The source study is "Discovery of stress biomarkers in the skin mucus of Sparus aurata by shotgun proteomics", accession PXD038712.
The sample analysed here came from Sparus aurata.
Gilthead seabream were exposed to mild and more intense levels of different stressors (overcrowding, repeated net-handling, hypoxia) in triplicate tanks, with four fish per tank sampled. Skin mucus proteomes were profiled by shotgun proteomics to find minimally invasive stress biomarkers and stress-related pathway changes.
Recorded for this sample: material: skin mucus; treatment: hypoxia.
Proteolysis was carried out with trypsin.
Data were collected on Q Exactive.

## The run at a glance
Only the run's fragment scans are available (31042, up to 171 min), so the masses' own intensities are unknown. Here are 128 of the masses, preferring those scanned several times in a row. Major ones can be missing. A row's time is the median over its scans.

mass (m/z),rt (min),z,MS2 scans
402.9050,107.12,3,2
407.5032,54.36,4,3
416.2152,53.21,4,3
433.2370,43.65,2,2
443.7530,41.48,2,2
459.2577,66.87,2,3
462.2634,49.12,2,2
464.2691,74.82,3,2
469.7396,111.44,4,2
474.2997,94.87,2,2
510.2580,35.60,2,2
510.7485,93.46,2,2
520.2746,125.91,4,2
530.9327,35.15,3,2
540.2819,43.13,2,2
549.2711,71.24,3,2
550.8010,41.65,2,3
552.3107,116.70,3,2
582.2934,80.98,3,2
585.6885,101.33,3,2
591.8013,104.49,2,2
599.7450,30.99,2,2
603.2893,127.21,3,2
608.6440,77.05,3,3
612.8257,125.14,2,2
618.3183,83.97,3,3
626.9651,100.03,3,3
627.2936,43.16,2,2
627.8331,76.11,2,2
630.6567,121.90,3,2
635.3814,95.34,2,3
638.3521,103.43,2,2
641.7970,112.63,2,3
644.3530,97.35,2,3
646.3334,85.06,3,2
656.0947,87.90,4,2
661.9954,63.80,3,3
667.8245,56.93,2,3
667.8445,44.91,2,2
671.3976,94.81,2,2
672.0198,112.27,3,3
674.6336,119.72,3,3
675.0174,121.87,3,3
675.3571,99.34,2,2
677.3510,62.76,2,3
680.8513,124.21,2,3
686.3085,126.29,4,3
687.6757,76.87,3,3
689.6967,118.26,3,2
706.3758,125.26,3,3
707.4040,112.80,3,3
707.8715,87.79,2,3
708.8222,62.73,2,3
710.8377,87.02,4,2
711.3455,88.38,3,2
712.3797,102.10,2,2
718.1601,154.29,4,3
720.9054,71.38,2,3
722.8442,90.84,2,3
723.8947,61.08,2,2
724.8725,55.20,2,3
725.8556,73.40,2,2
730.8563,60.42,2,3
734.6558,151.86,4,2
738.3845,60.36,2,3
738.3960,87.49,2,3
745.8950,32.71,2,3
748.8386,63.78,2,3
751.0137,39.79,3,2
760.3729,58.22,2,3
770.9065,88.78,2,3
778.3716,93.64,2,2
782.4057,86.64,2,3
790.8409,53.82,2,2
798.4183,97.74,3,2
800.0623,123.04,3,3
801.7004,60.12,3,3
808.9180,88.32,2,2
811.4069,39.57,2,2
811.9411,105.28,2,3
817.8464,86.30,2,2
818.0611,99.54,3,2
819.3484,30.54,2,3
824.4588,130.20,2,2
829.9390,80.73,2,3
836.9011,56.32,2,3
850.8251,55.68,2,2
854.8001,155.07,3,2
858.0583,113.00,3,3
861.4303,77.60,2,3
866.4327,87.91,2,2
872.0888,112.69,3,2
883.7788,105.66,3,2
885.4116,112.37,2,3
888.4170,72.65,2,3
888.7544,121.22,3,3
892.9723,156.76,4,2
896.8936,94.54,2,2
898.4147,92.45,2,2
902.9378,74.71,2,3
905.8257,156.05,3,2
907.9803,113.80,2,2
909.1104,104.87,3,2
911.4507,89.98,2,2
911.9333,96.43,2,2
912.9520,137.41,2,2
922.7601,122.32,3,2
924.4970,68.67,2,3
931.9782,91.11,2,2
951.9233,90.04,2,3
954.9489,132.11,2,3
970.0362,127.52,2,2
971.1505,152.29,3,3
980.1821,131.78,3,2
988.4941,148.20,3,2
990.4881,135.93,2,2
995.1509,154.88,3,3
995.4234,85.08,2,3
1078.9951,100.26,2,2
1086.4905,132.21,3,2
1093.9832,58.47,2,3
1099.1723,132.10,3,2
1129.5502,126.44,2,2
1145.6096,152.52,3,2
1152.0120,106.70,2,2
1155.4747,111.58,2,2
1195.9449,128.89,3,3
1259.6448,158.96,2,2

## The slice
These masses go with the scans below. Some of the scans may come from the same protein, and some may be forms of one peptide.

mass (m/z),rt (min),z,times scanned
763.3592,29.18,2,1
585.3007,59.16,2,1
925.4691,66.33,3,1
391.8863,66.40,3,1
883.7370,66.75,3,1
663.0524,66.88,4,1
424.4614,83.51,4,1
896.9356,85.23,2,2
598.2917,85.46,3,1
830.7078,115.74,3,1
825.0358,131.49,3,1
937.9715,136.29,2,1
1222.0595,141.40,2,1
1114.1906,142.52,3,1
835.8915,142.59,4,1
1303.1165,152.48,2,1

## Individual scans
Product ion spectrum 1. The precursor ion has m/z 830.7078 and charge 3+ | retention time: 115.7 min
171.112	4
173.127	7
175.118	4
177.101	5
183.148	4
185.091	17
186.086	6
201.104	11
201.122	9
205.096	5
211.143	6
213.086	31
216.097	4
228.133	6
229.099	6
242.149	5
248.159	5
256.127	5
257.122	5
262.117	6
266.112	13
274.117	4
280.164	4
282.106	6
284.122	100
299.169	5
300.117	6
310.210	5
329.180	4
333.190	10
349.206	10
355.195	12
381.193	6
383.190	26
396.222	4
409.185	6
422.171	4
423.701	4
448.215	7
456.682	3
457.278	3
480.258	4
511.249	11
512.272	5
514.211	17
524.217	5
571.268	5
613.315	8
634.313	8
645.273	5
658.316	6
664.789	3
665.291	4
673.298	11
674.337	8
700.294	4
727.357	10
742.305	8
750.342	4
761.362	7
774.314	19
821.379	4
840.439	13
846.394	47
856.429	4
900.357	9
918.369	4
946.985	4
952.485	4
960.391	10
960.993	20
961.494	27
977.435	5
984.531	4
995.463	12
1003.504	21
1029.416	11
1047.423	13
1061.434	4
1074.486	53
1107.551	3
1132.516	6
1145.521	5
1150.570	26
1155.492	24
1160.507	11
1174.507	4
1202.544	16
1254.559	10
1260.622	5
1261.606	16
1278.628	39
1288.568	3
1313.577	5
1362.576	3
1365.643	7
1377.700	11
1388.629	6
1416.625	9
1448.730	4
Fragment annotation:
333.190  y_2 +WK
448.215  y_3 +D
634.313  y_5 +SV
846.394  y_7 +PD
423.701  y_7 2+
977.435  y_8 +M
1074.486  y_9 +P
1145.521  y_10 +A
1202.544  y_11 +G
645.273  b_5
774.314  b_6 +E
960.391  b_7 +W
1047.423  b_8 +S
524.217  b_8 2+
1160.507  b_9 +L
1288.568  b_10 +Q
673.298  b_11 2+ +G
1416.625  b_12 +A
216.097  y_3-NH3 2+
1313.577  y_12-NH3
1029.416  b_8-H2O
664.789  b_11-NH3 2+
1132.516  a_9
1388.629  a_12
257.122  int(QGA)
282.106  int(PDS-H2O)
299.169  int(LQG)
300.117  int(PDS)
329.180  int(SLQ)
514.211  int(PDSVD)
700.294  int(PDSVDW)
665.291  b_11-NH3 2+ isotope
First choice: QRC(+57.02)EAEWSLQGAPMPDSVDWK
Confidence in the match: confident, 98%

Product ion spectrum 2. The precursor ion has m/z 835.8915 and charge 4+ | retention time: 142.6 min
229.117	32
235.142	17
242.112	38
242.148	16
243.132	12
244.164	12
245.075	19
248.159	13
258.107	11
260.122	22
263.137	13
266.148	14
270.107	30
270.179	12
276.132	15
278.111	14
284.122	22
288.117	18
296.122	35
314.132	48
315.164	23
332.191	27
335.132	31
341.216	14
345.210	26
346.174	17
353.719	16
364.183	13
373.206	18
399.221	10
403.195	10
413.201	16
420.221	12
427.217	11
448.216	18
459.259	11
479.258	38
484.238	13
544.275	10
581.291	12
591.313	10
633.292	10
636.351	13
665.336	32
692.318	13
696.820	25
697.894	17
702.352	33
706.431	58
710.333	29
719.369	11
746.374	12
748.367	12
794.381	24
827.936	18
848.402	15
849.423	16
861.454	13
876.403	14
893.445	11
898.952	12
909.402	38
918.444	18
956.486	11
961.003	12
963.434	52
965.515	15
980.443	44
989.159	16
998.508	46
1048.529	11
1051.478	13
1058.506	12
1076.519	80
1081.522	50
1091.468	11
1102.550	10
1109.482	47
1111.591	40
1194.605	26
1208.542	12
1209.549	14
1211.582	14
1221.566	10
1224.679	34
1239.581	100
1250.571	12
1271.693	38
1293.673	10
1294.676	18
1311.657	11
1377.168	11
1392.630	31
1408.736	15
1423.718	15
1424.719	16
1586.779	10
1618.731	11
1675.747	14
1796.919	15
Fragment annotation:
332.191  y_3 +QGK
479.258  y_4 +F
665.336  y_5 +W
794.381  y_6 +E
909.402  y_7 +D
980.443  y_8 +A
1109.482  y_9 +E
1208.542  y_10 +V
1392.630  y_12 +PS
696.820  y_12 2+
1618.731  y_14 +PE
1675.747  y_15 +G
1051.478  y_19 2+
591.313  b_5
719.369  b_6 +Q
848.402  b_7 +E
963.434  b_8 +D
1076.519  b_9 +L
1239.581  b_10 +Y
315.164  y_3-NH3
1091.468  y_9-H2O
314.132  b_3-NH3
427.217  b_4-NH3
1058.506  b_9-H2O
1221.566  b_10-H2O
1048.529  a_9
1211.582  a_10
284.122  int(GPE)
413.201  int(EPSV)
484.238  int(PDTIG)
581.291  int(PDTIGP)
1209.549  y_10 isotope
First choice: KSDLFQEDLYPDTIGPEPSVEADEWFQGK
Confidence in the match: confident, 99%

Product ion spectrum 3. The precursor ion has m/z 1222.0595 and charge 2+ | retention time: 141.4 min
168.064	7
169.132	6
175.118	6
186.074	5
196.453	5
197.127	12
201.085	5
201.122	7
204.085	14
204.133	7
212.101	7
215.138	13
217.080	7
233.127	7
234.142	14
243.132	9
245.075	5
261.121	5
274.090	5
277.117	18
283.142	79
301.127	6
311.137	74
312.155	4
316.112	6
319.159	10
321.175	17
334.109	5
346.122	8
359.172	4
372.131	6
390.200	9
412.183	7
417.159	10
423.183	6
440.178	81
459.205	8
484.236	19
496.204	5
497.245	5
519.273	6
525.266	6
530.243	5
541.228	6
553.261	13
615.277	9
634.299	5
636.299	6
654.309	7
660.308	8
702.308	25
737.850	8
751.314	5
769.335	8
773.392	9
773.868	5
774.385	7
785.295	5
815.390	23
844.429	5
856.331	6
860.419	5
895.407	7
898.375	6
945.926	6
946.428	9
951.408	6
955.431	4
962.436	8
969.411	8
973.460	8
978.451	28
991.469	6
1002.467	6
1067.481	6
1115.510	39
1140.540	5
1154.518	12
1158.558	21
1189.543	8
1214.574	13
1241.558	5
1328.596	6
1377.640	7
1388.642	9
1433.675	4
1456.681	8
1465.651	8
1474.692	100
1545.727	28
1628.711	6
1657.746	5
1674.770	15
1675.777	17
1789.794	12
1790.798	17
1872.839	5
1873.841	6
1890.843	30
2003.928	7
Fragment annotation:
234.142  y_2 +SK
321.175  y_3 +S
484.236  y_4 +Y
615.277  y_5 +M
702.308  y_6 +S
815.390  y_7 +L
978.451  y_8 +Y
1115.510  y_9 +H
1214.574  y_10 +V
1377.640  y_11 +Y
1474.692  y_12 +P
737.850  y_12 2+
1545.727  y_13 +A
1674.770  y_14 +E
1789.794  y_15 +D
895.407  y_15 2+
1890.843  y_16 +T
945.926  y_16 2+
2003.928  y_17 +I
1002.467  y_17 2+
311.137  b_2 +YF
440.178  b_3 +E
553.261  b_4 +I
654.309  b_5 +T
769.335  b_6 +D
898.375  b_7 +E
969.411  b_8 +A
1328.596  b_11 +PYV
1465.651  b_12 +H
1628.711  b_13 +Y
1456.681  y_12-H2O
1657.746  y_14-NH3
1872.839  y_16-H2O
636.299  b_5-H2O
951.408  b_8-H2O
283.142  a_2
412.183  a_3
525.266  a_4
197.127  int(IT-H2O)
201.085  int(EA)
201.122  int(LS)
215.138  int(IT)
217.080  int(TD)
233.127  int(PY-CO)
243.132  int(EI)
245.075  int(DE)
261.121  int(PY)
277.117  int(FE)
301.127  int(HY)
316.112  int(DEA)
346.122  int(TDE)
390.200  int(FEI)
417.159  int(TDEA)
459.205  int(EITD)
497.245  int(PYVH)
660.308  int(PYVHY)
773.392  int(PYVHYL)
946.428  y_16 2+ isotope
1675.777  y_14 isotope
1790.798  y_15 isotope
1873.841  y_16-H2O isotope
First choice: YFEITDEAPYVHYLSMYSSK
Confidence in the match: confident, 99%

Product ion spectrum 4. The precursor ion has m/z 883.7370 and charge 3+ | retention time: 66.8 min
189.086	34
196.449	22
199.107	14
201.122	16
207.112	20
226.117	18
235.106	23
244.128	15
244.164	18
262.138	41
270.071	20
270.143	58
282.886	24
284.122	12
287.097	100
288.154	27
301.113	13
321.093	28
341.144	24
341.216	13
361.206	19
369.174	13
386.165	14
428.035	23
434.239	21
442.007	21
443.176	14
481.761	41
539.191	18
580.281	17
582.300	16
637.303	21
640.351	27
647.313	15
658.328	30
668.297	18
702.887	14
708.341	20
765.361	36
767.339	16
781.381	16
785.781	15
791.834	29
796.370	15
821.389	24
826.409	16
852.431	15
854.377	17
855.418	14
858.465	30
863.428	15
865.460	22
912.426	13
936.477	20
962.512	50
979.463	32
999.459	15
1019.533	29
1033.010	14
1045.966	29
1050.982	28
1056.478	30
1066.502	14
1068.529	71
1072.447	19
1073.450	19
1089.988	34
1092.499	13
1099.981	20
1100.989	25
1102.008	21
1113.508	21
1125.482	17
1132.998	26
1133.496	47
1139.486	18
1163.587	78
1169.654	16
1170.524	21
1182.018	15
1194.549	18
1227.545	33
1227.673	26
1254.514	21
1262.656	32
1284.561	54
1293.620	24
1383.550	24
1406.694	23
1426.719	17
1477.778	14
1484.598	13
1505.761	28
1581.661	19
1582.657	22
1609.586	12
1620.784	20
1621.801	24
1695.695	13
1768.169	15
Fragment annotation:
434.239  y_3 +TWK
658.328  y_5 +SH
821.389  y_6 +Y
979.463  y_8 +SA
1139.486  y_9 +C(+57.02)
1254.514  y_10 +D
1383.550  y_11 +E
1484.598  y_12 +T
1581.661  y_13 +P
1695.695  y_14 +N
189.086  b_2 +ST
288.154  b_3 +V
855.418  b_8
1068.529  b_10 +VN
1072.447  y_18-H2O 2+
270.143  b_3-H2O
936.477  b_9-H2O
443.176  int(PTED)
1582.657  y_13 isotope
First choice: STVISEHTVNPTEDC(+57.02)SAYSHTWK
Confidence in the match: confident, 99%

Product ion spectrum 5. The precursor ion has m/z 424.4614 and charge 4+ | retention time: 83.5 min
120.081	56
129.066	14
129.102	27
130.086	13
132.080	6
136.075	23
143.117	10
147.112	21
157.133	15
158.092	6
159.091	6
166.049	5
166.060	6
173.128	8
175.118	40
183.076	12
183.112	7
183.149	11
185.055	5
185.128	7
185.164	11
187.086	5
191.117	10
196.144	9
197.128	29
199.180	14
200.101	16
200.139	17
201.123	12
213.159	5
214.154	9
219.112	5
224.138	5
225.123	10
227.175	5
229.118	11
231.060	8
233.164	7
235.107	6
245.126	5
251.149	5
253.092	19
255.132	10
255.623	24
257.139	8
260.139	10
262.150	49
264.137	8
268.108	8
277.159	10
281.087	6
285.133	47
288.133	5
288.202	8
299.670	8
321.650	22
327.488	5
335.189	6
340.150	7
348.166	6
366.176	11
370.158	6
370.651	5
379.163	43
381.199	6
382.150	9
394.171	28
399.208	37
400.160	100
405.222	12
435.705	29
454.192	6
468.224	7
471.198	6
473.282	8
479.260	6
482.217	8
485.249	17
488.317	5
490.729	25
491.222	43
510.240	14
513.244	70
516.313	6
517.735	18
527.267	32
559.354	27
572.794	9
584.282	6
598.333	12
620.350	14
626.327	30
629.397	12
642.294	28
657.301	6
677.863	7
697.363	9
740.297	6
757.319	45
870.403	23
Fragment annotation:
175.118  y_1 +R
262.150  y_2 +S
399.208  y_3 +H
527.267  y_4 +Q
264.137  y_4 2+
642.294  y_5 +D
321.650  y_5 2+
757.319  y_6 +D
379.163  y_6 2+
870.403  y_7 +L
435.705  y_7 2+
285.133  b_2 +FH
400.160  b_3 +D
513.244  b_4 +L
626.327  b_5 +L
697.363  b_6 +A
158.092  y_1-NH3
245.126  y_2-NH3
381.199  y_3-H2O
510.240  y_4-NH3
255.132  y_4-H2O 2+
255.623  y_4-NH3 2+
740.297  y_6-NH3
370.158  y_6-H2O 2+
370.651  y_6-NH3 2+
490.729  y_8-H2O 2+
491.222  y_8-NH3 2+
382.150  b_3-H2O
257.139  a_2
485.249  a_4
598.333  a_5
157.133  int(LA-CO)
185.128  int(LA)
199.180  int(LL-CO)
200.101  int(AQ)
201.123  int(DL-CO)
227.175  int(LL)
229.118  int(DL)
231.060  int(DD)
253.092  int(HD)
366.176  int(HDL)
479.260  int(HDLL)
120.081  immonium F
First choice: FHDLLAQLDDQHSR
Confidence in the match: confident, 99%

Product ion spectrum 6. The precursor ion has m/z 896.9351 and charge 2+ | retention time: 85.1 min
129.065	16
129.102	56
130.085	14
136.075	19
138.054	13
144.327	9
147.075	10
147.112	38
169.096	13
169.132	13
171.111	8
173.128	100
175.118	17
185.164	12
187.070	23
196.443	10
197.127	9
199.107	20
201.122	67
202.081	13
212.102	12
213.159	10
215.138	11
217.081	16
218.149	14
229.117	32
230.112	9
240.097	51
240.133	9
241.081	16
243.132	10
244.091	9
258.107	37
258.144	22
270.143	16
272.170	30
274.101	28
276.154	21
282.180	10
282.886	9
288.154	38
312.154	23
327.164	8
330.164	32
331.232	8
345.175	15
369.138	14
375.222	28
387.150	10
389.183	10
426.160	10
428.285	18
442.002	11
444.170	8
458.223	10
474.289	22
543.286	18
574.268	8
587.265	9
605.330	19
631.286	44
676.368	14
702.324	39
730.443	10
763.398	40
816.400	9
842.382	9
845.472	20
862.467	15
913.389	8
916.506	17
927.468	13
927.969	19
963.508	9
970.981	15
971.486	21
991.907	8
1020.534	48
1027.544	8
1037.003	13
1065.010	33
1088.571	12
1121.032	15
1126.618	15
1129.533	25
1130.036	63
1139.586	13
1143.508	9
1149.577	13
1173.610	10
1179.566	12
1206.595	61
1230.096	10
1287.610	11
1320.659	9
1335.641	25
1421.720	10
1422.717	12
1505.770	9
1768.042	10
Fragment annotation:
147.112  y_1 +K
276.154  y_2 +E
375.222  y_3 +V
474.289  y_4 +V
605.330  y_5 +M
676.368  y_6 +A
763.398  y_7 +S
862.467  y_8 +V
963.508  y_9 +T
1020.534  y_10 +G
1149.577  y_11 +E
1206.595  y_12 +G
1335.641  y_13 +E
201.122  b_2 +SI
330.164  b_3 +E
458.223  b_4 +Q
587.265  b_5 +E
129.102  y_1-H2O
130.085  y_1-NH3
258.144  y_2-H2O
312.154  b_3-H2O
913.389  b_9-H2O
173.128  a_2
244.091  int(GEG)
270.143  int(TVS-H2O)
288.154  int(TVS)
345.175  int(GTVS)
369.138  int(EQE-H2O)
387.150  int(EQE)
389.183  int(VSAM)
444.170  int(EQEG)
First choice: SIEQEGEGTVSAMVVEK
Confidence in the match: confident, 99%

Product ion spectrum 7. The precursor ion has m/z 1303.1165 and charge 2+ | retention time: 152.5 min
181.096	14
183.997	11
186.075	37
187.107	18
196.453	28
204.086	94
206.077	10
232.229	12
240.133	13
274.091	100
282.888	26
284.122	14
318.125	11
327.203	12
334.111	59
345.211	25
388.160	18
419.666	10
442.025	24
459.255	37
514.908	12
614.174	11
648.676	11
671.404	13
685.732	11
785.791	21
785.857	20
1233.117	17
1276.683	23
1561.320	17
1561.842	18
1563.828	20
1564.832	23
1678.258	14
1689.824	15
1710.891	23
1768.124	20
Fragment annotation:
345.211  y_3 +PTK
459.255  y_4 +N
671.404  y_6 +IV
1276.683  y_12
1563.828  y_15 +STV
1710.891  y_16 +F
388.160  b_3 +NSW
327.203  y_3-H2O
1564.832  y_15 isotope
First choice: NSWMNDFFSTVFANSSVIVNPTK
Confidence in the match: probable, 90%

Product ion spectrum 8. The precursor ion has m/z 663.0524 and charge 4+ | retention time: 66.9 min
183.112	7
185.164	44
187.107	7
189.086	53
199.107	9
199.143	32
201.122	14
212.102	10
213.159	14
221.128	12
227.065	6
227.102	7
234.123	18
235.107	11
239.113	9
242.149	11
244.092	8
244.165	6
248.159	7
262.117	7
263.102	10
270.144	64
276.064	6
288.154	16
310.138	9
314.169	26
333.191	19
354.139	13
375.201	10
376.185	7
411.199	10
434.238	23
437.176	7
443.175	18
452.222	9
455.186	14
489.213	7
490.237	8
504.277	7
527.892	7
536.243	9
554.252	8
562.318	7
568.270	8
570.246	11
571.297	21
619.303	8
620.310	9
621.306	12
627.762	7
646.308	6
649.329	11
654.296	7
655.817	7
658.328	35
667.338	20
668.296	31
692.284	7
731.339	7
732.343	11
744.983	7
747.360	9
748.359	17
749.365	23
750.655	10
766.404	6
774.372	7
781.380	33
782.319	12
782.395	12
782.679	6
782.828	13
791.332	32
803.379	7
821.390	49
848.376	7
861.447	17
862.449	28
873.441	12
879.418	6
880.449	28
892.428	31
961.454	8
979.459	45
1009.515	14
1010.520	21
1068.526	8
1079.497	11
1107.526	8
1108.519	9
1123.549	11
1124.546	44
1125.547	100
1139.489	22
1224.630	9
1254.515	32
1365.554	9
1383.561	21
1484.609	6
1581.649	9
Same neutral mass as scan 4, at another charge and at about the same time. Shared peaks include scan 4's y_5, y_6, y_8, y_9, y_10, y_11, y_12 and y_13.
Fragment annotation:
333.191  y_2 +WK
434.238  y_3 +T
571.297  y_4 +H
658.328  y_5 +S
821.390  y_6 +Y
411.199  y_6 2+
892.428  y_7 +A
979.459  y_8 +S
490.237  y_8 2+
1139.489  y_9 +C(+57.02)
570.246  y_9 2+
1254.515  y_10 +D
627.762  y_10 2+
1383.561  y_11 +E
692.284  y_11 2+
1484.609  y_12 +T
1581.649  y_13 +P
791.332  y_13 2+
527.892  y_13 3+
189.086  b_2 +ST
288.154  b_3 +V
1068.526  b_10
803.379  y_6-H2O
961.454  y_8-H2O
1365.554  y_11-H2O
270.144  b_3-H2O
354.139  int(SEH)
443.175  int(PTED)
452.222  int(HTVN)
455.186  int(SEHT)
First choice: STVISEHTVNPTEDC(+57.02)SAYSHTWK
Confidence in the match: confident, 99%

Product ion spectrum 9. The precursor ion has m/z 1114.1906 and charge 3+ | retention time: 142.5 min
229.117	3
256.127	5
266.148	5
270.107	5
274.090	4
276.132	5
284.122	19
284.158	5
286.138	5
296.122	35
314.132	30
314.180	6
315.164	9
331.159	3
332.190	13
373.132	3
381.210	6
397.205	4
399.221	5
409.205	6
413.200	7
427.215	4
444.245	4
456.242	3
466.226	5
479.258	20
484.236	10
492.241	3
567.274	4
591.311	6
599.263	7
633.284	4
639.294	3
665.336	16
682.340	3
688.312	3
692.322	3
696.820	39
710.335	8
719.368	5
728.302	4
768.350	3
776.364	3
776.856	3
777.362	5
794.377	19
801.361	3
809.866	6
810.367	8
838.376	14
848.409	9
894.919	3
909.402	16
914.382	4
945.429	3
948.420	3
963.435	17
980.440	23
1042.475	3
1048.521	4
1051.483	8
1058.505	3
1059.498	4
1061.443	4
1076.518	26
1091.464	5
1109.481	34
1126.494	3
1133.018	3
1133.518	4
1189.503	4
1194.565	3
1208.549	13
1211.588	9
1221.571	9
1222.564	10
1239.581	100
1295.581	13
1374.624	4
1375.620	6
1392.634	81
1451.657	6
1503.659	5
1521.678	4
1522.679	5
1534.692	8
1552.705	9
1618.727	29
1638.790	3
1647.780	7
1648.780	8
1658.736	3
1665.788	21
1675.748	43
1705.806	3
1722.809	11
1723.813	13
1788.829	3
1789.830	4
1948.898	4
The same neutral mass as scan 2, at another charge and at about the same time. The peaks in common include that scan's y_8, y_9, y_10, y_12, y_12 2+, y_14, y_15 and y_19 2+.
Fragment annotation:
332.190  y_3 +QGK
479.258  y_4 +F
665.336  y_5 +W
794.377  y_6 +E
909.402  y_7 +D
980.440  y_8 +A
1109.481  y_9 +E
1208.549  y_10 +V
1295.581  y_11 +S
1392.634  y_12 +P
696.820  y_12 2+
1521.678  y_13 +E
1618.727  y_14 +P
809.866  y_14 2+
1675.748  y_15 +G
838.376  y_15 2+
1788.829  y_16 +I
894.919  y_16 2+
1051.483  y_19 2+ +PDT
1133.018  y_20 2+ +Y
1375.620  y_24 2+
331.159  b_3 +KSD
444.245  b_4 +L
591.311  b_5 +F
719.368  b_6 +Q
848.409  b_7 +E
963.435  b_8 +D
1076.518  b_9 +L
1239.581  b_10 +Y
1451.657  b_12 +PD
1552.705  b_13 +T
776.856  b_13 2+
1665.788  b_14 +I
1722.809  b_15 +G
1948.898  b_17 +PE
314.180  y_3-H2O
315.164  y_3-NH3
776.364  y_6-H2O
1091.464  y_9-H2O
639.294  y_11-H2O 2+
1374.624  y_12-H2O
688.312  y_12-NH3 2+
1503.659  y_13-H2O
801.361  y_14-NH3 2+
1042.475  y_19-H2O 2+
314.132  b_3-NH3
427.215  b_4-NH3
945.429  b_8-H2O
1058.505  b_9-H2O
1059.498  b_9-NH3
1221.571  b_10-H2O
1222.564  b_10-NH3
1534.692  b_13-H2O
768.350  b_13-NH3 2+
1647.780  b_14-H2O
1048.521  a_9
1211.588  a_10
229.117  int(DL)
266.148  int(PSV-H2O)
276.132  int(FQ)
284.122  int(GPE)
284.158  int(PSV)
373.132  int(QED)
397.205  int(IGPE)
413.200  int(EPSV)
484.236  int(PDTIG)
599.263  int(PSVEAD)
777.362  b_13 2+ isotope
810.367  y_14 2+ isotope
1133.518  y_20 2+ isotope
1522.679  y_13 isotope
1648.780  b_14-H2O isotope
1723.813  b_15 isotope
1789.830  y_16 isotope
First choice: KSDLFQEDLYPDTIGPEPSVEADEWFQGK
Confidence in the match: confident, 99%

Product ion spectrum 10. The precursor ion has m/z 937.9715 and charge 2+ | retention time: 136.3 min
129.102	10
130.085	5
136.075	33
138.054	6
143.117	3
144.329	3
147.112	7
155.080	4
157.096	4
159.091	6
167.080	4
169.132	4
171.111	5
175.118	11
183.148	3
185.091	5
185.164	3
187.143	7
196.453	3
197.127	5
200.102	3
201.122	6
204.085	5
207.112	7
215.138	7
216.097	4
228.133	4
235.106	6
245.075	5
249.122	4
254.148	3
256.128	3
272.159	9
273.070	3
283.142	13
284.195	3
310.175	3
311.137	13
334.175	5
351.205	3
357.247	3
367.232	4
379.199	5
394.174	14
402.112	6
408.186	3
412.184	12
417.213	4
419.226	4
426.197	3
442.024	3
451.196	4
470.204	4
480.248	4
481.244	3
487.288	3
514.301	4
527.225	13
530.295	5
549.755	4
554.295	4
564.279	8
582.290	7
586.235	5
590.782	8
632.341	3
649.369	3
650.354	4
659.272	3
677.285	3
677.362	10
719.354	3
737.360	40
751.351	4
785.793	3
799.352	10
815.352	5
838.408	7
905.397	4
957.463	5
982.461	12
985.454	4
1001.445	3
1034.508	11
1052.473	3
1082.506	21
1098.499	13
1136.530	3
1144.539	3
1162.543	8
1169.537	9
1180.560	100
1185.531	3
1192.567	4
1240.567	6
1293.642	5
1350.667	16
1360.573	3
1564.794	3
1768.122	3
Fragment annotation:
147.112  y_1 +K
310.175  y_2 +Y
470.204  y_3 +C(+57.02)
527.225  y_4 +G
737.360  y_6 +PL
838.408  y_7 +T
982.461  y_9 +GS
1180.560  y_11 +PT
590.782  y_11 2+
1293.642  y_12 +L
1350.667  y_13 +G
1564.794  y_15 +TL
311.137  b_2 +YF
412.184  b_3 +T
582.290  b_5 +LG
129.102  y_1-H2O
130.085  y_1-NH3
1162.543  y_11-H2O
394.174  b_3-H2O
564.279  b_5-H2O
677.362  b_6-H2O
283.142  a_2
554.295  a_5
143.117  int(LG-CO)
171.111  int(LG)
187.143  int(TL-CO)
197.127  int(TL-H2O)
215.138  int(TL)
249.122  int(FT)
254.148  int(TLG-H2O)
256.128  int(PTG)
272.159  int(TLG)
284.195  int(LGL)
419.226  int(FTLG)
136.075  immonium Y
First choice: YFTLGLPTGSTPLGC(+57.02)YK
Confidence in the match: confident, 99%

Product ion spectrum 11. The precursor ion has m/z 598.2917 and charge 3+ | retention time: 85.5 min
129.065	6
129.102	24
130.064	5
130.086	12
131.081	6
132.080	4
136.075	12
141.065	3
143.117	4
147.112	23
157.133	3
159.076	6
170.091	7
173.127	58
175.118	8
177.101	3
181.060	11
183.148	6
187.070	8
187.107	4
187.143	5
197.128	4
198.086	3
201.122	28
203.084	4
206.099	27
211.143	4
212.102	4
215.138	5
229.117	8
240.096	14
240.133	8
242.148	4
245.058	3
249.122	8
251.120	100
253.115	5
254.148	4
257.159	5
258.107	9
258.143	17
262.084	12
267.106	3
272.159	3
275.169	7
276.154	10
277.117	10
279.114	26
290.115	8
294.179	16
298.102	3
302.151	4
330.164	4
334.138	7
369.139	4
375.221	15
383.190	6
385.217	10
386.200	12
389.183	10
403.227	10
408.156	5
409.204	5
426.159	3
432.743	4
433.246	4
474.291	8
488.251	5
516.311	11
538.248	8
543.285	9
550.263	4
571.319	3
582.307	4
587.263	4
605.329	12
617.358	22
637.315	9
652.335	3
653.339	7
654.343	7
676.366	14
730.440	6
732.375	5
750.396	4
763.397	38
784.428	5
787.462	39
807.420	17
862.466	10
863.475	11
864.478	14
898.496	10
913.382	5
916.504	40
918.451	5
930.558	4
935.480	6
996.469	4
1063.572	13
Same neutral mass as scan 6, in a different charge state and at about the same time. Recurring here: that scan's y_1, y_2, y_3, y_4, y_5, y_6, y_7 and y_8.
Fragment annotation:
147.112  y_1 +K
276.154  y_2 +E
375.221  y_3 +V
474.291  y_4 +V
605.329  y_5 +M
676.366  y_6 +A
763.397  y_7 +S
862.466  y_8 +V
201.122  b_2 +SI
330.164  b_3 +E
587.263  b_5 +QE
129.102  y_1-H2O
130.086  y_1-NH3
258.143  y_2-H2O
913.382  b_9-H2O
173.127  a_2
290.115  int(SAM)
302.151  int(AMV)
389.183  int(VSAM)
First choice: SIEQEGEGTVSAMVVEK
Confidence in the match: confident, 99%
Looks chimeric with: MFEGLTLQQK/2 at m/z 597.81, with y_2 275.169, b_2 279.114, y_3 403.227, b_3 408.156, y_4 516.311, y_5 617.358, y_6 730.440, y_7 787.462, y_8 916.504, y_9 1063.572

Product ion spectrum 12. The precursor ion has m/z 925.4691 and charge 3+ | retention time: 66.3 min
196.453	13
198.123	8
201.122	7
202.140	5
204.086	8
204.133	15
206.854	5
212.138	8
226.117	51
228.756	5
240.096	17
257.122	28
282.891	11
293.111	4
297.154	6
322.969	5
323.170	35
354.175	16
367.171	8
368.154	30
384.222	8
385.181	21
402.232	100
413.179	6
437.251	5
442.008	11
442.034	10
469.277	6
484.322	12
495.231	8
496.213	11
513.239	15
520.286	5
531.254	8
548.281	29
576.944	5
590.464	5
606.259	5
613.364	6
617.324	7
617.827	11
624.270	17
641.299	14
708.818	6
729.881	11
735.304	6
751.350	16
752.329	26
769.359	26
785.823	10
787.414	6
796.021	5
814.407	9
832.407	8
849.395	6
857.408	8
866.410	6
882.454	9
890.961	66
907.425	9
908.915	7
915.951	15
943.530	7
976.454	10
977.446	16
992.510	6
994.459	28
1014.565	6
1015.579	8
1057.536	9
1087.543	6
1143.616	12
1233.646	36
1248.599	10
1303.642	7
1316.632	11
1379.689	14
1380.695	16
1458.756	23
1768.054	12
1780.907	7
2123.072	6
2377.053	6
Fragment annotation:
204.133  y_2 +GK
402.232  y_4 +PT
1233.646  y_11
617.324  y_11 2+
1458.756  y_13 +PQ
729.881  y_13 2+
1780.907  y_16 +PPQ
890.961  y_16 2+
257.122  b_2 +QQ
385.181  b_3 +Q
513.239  b_4 +Q
641.299  b_5 +Q
769.359  b_6 +Q
866.410  b_7 +P
994.459  b_8 +Q
1316.632  b_11 +PPQ
384.222  y_4-H2O
882.454  y_16-NH3 2+
240.096  b_2-NH3
367.171  b_3-H2O
368.154  b_3-NH3
495.231  b_4-H2O
496.213  b_4-NH3
624.270  b_5-NH3
751.350  b_6-H2O
752.329  b_6-NH3
976.454  b_8-H2O
977.446  b_8-NH3
198.123  int(QP-CO)
226.117  int(QP)
323.170  int(PQP)
354.175  int(QQP)
548.281  int(PQPPQ)
First choice: QQQQQQPQPPQPQPQQYTTIPTGK
Confidence in the match: probable, 90%

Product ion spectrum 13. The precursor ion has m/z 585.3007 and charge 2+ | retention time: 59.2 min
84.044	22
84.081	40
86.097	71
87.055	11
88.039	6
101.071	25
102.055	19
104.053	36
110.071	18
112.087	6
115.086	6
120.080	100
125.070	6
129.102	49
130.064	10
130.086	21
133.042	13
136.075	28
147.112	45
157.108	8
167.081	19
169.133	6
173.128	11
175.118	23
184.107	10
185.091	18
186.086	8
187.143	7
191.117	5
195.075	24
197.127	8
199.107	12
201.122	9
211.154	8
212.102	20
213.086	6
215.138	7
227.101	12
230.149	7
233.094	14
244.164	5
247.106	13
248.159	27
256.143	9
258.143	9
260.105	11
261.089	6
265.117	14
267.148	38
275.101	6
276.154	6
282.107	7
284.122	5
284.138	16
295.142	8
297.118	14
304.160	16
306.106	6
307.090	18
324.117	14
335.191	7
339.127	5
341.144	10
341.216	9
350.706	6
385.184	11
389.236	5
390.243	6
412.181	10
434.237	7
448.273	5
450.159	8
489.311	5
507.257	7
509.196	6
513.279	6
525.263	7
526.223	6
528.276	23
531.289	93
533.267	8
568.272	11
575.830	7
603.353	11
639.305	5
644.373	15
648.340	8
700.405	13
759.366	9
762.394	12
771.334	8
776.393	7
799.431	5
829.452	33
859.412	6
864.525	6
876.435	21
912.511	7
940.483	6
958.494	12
Fragment annotation:
147.112  y_1 +K
248.159  y_2 +T
434.237  y_3 +W
531.289  y_4 +P
644.373  y_5 +I
829.452  y_7 +GQ
958.494  y_8 +E
528.276  y_9 2+ +P
212.102  b_2 +NP
341.144  b_3 +E
526.223  b_5 +GQ
639.305  b_6 +I
129.102  y_1-H2O
130.086  y_1-NH3
230.149  y_2-H2O
513.279  y_4-H2O
940.483  y_8-H2O
195.075  b_2-NH3
324.117  b_3-NH3
509.196  b_5-NH3
87.055  a_1
184.107  a_2
284.122  int(PEG)
385.184  int(PWT)
412.181  int(PEGQ)
525.263  int(PEGQI)
84.044  immonium E-H2O
84.081  immonium K-NH3
86.097  immonium L/I
101.071  immonium Q
102.055  immonium E
First choice: NPEGQIPWTK
Confidence in the match: confident, 99%

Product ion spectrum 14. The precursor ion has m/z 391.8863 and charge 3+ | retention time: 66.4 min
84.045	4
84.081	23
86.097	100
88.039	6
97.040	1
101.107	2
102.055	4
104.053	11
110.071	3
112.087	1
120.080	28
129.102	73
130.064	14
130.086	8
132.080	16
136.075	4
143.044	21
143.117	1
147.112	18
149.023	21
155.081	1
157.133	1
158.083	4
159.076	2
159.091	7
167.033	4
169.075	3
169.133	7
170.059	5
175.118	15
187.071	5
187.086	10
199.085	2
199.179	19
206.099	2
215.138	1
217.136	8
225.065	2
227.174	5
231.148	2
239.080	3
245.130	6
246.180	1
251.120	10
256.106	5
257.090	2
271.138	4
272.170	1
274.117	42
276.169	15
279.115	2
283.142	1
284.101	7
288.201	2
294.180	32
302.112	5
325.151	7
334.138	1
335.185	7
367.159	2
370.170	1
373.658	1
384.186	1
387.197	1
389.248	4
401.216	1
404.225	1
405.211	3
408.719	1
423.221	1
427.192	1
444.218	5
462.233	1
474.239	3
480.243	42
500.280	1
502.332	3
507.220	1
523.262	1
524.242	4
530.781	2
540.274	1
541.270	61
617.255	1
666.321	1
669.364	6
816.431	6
Fragment annotation:
175.118  y_1 +R
387.197  y_3 +PD
444.218  y_4 +G
541.270  y_5 +P
271.138  y_5 2+
669.364  y_6 +K
335.185  y_6 2+
816.431  y_7 +F
408.719  y_7 2+
474.239  y_8 2+ +M
530.781  y_9 2+ +L
227.174  b_2 +IL
370.170  y_3-NH3
427.192  y_4-NH3
523.262  y_5-H2O
524.242  y_5-NH3
199.179  a_2
367.159  int(PGPD)
84.081  immonium K-NH3
86.097  immonium L/I
88.039  immonium D
101.107  immonium K
104.053  immonium M
112.087  immonium R-NH3
120.080  immonium F
First choice: ILMFKPGPDR
Confidence in the match: confident, 99%

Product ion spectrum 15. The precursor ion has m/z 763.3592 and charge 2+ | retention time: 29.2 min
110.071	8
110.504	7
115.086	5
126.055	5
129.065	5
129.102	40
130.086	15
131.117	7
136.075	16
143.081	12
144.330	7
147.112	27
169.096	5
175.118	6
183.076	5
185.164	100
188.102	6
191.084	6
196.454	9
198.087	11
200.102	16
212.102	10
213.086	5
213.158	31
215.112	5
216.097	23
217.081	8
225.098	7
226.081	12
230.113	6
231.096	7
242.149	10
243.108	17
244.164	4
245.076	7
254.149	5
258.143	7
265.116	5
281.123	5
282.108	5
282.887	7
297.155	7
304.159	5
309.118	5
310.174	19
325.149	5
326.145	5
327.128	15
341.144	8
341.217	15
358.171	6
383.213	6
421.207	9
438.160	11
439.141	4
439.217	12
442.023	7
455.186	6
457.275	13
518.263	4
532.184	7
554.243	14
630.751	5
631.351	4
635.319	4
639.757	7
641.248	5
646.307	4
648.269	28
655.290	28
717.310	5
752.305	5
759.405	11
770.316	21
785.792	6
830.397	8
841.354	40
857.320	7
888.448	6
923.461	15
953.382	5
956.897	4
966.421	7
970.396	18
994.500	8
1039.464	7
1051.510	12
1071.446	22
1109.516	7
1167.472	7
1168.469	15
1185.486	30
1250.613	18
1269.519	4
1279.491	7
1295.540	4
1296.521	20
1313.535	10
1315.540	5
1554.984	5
Fragment annotation:
147.112  y_1 +K
310.174  y_2 +Y
439.217  y_3 +E
554.243  y_4 +D
655.290  y_5 +T
770.316  y_6 +D
841.354  y_7 +A
970.396  y_8 +E
1071.446  y_9 +T
1185.486  y_10 +N
1313.535  y_11 +Q
213.158  b_2 +VI
341.217  b_3 +Q
129.102  y_1-H2O
130.086  y_1-NH3
421.207  y_3-H2O
752.305  y_6-H2O
1167.472  y_10-H2O
1168.469  y_10-NH3
1295.540  y_11-H2O
1296.521  y_11-NH3
648.269  y_11-H2O 2+
185.164  a_2
188.102  int(NT-CO)
198.087  int(NT-H2O)
213.086  int(TE-H2O)
215.112  int(QN-CO)
216.097  int(NT)
217.081  int(DT)
231.096  int(TE)
242.149  int(IQ)
243.108  int(QN)
245.076  int(DE)
136.075  immonium Y
First choice: VIQNTEADTDEYK
Confidence in the match: probable, 90%

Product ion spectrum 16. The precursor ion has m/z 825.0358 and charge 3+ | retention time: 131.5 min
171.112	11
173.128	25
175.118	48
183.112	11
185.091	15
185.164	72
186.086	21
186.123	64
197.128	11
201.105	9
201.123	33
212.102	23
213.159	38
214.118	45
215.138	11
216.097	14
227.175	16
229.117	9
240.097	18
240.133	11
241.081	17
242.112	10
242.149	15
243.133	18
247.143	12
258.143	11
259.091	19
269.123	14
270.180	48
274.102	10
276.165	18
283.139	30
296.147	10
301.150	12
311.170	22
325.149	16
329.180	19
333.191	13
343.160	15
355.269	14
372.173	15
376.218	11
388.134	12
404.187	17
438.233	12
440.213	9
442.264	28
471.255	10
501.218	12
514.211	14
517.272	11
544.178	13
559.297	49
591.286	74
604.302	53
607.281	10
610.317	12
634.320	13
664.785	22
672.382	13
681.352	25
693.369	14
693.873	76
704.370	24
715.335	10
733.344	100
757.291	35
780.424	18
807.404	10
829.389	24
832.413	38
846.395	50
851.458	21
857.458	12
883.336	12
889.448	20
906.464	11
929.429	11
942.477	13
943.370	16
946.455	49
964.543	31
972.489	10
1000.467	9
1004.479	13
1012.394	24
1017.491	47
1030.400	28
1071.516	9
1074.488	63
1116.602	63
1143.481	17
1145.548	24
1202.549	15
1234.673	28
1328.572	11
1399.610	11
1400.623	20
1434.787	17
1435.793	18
Relative to scan 1, this peptide measures about 17.02 Da lighter. Recurring here: that scan's y_2, y_5, y_7, y_9 and y_11. Moved by the same mass, divided by the ion's charge: scan 1's b_6 to 757.291, b_7 to 943.370, b_8 to 1030.400, b_9 to 1143.481, b_11 2+ to 664.785.
Fragment annotation:
333.191  y_2 +WK
634.320  y_5 +SVD
846.395  y_7 +PD
1074.488  y_9 +PM
1202.549  y_11 +GA
757.291  b_6
943.370  b_7 +W
1030.400  b_8 +S
1143.481  b_9 +L
1328.572  b_11 +QG
664.785  b_11 2+
1399.610  b_12 +A
216.097  y_3-NH3 2+
1012.394  b_8-H2O
First choice: (-17.03)-QRC(+57.02)EAEWSLQGAPMPDSVDWK
Confidence in the match: confident, 99%
Looks chimeric with: ISQLEEELEEEQANVESLNDR/3 at m/z 825.39, with y_1 175.118, b_2 201.123, b_3 329.180, y_3 404.187, b_4 442.264, y_4 517.272, y_5 604.302, y_6 733.344, b_7 829.389, y_7 832.413, b_8 942.477, y_8 946.455, y_9 1017.491, b_9 1071.516, y_10 1145.548

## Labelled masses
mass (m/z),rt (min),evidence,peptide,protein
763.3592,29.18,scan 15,VIQNTEADTDEYK,arhgef18a
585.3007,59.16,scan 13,NPEGQIPWTK,STAT1
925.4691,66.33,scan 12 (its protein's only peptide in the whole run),QQQQQQPQPPQPQPQQYTTIPTGK,si:ch211-198a12.6 (rests on one peptide)
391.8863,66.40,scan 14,ILMFKPGPDR,GNPDA1
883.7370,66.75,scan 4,STVISEHTVNPTEDC(+57.02)SAYSHTWK,NCCRP-1
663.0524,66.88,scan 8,STVISEHTVNPTEDC(+57.02)SAYSHTWK,NCCRP-1
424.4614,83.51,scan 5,FHDLLAQLDDQHSR,STAT1
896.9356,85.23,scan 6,SIEQEGEGTVSAMVVEK,STAT1
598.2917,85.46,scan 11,SIEQEGEGTVSAMVVEK,STAT1
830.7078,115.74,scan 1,QRC(+57.02)EAEWSLQGAPMPDSVDWK,NCCRP-1
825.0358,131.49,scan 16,(-17.03)-QRC(+57.02)EAEWSLQGAPMPDSVDWK,NCCRP-1
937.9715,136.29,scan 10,YFTLGLPTGSTPLGC(+57.02)YK,GNPDA1
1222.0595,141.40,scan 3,YFEITDEAPYVHYLSMYSSK,coro1a
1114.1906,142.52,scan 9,KSDLFQEDLYPDTIGPEPSVEADEWFQGK,coro1a
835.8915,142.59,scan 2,KSDLFQEDLYPDTIGPEPSVEADEWFQGK,coro1a
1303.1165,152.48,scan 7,NSWMNDFFSTVFANSSVIVNPTK,NCCRP-1

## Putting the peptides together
- Scans 1, 4, 7, 8 and 16: 3 peptides of Nonspecific cytotoxic cell receptor protein-1 (NCCRP-1, Q6DQ48). These scans cover residues 8-28, 162-184 and 208-230 of its 233 residues.
- Scans 2, 3 and 9: 2 peptides of Coronin (coro1a, A0A671Y936). These scans cover residues 294-313 and 355-383 of its 457 residues.
- Scans 5, 6, 11 and 13: 3 peptides of Signal transducer and activator of transcription (STAT1, A0A671XHP9). These scans cover residues 57-70, 121-137 and 530-539 of its 763 residues.
- Scans 10 and 14: 2 peptides of Glucosamine-6-phosphate isomerase (GNPDA1, A0A671WXN5). These scans cover residues 24-50 of its 273 residues.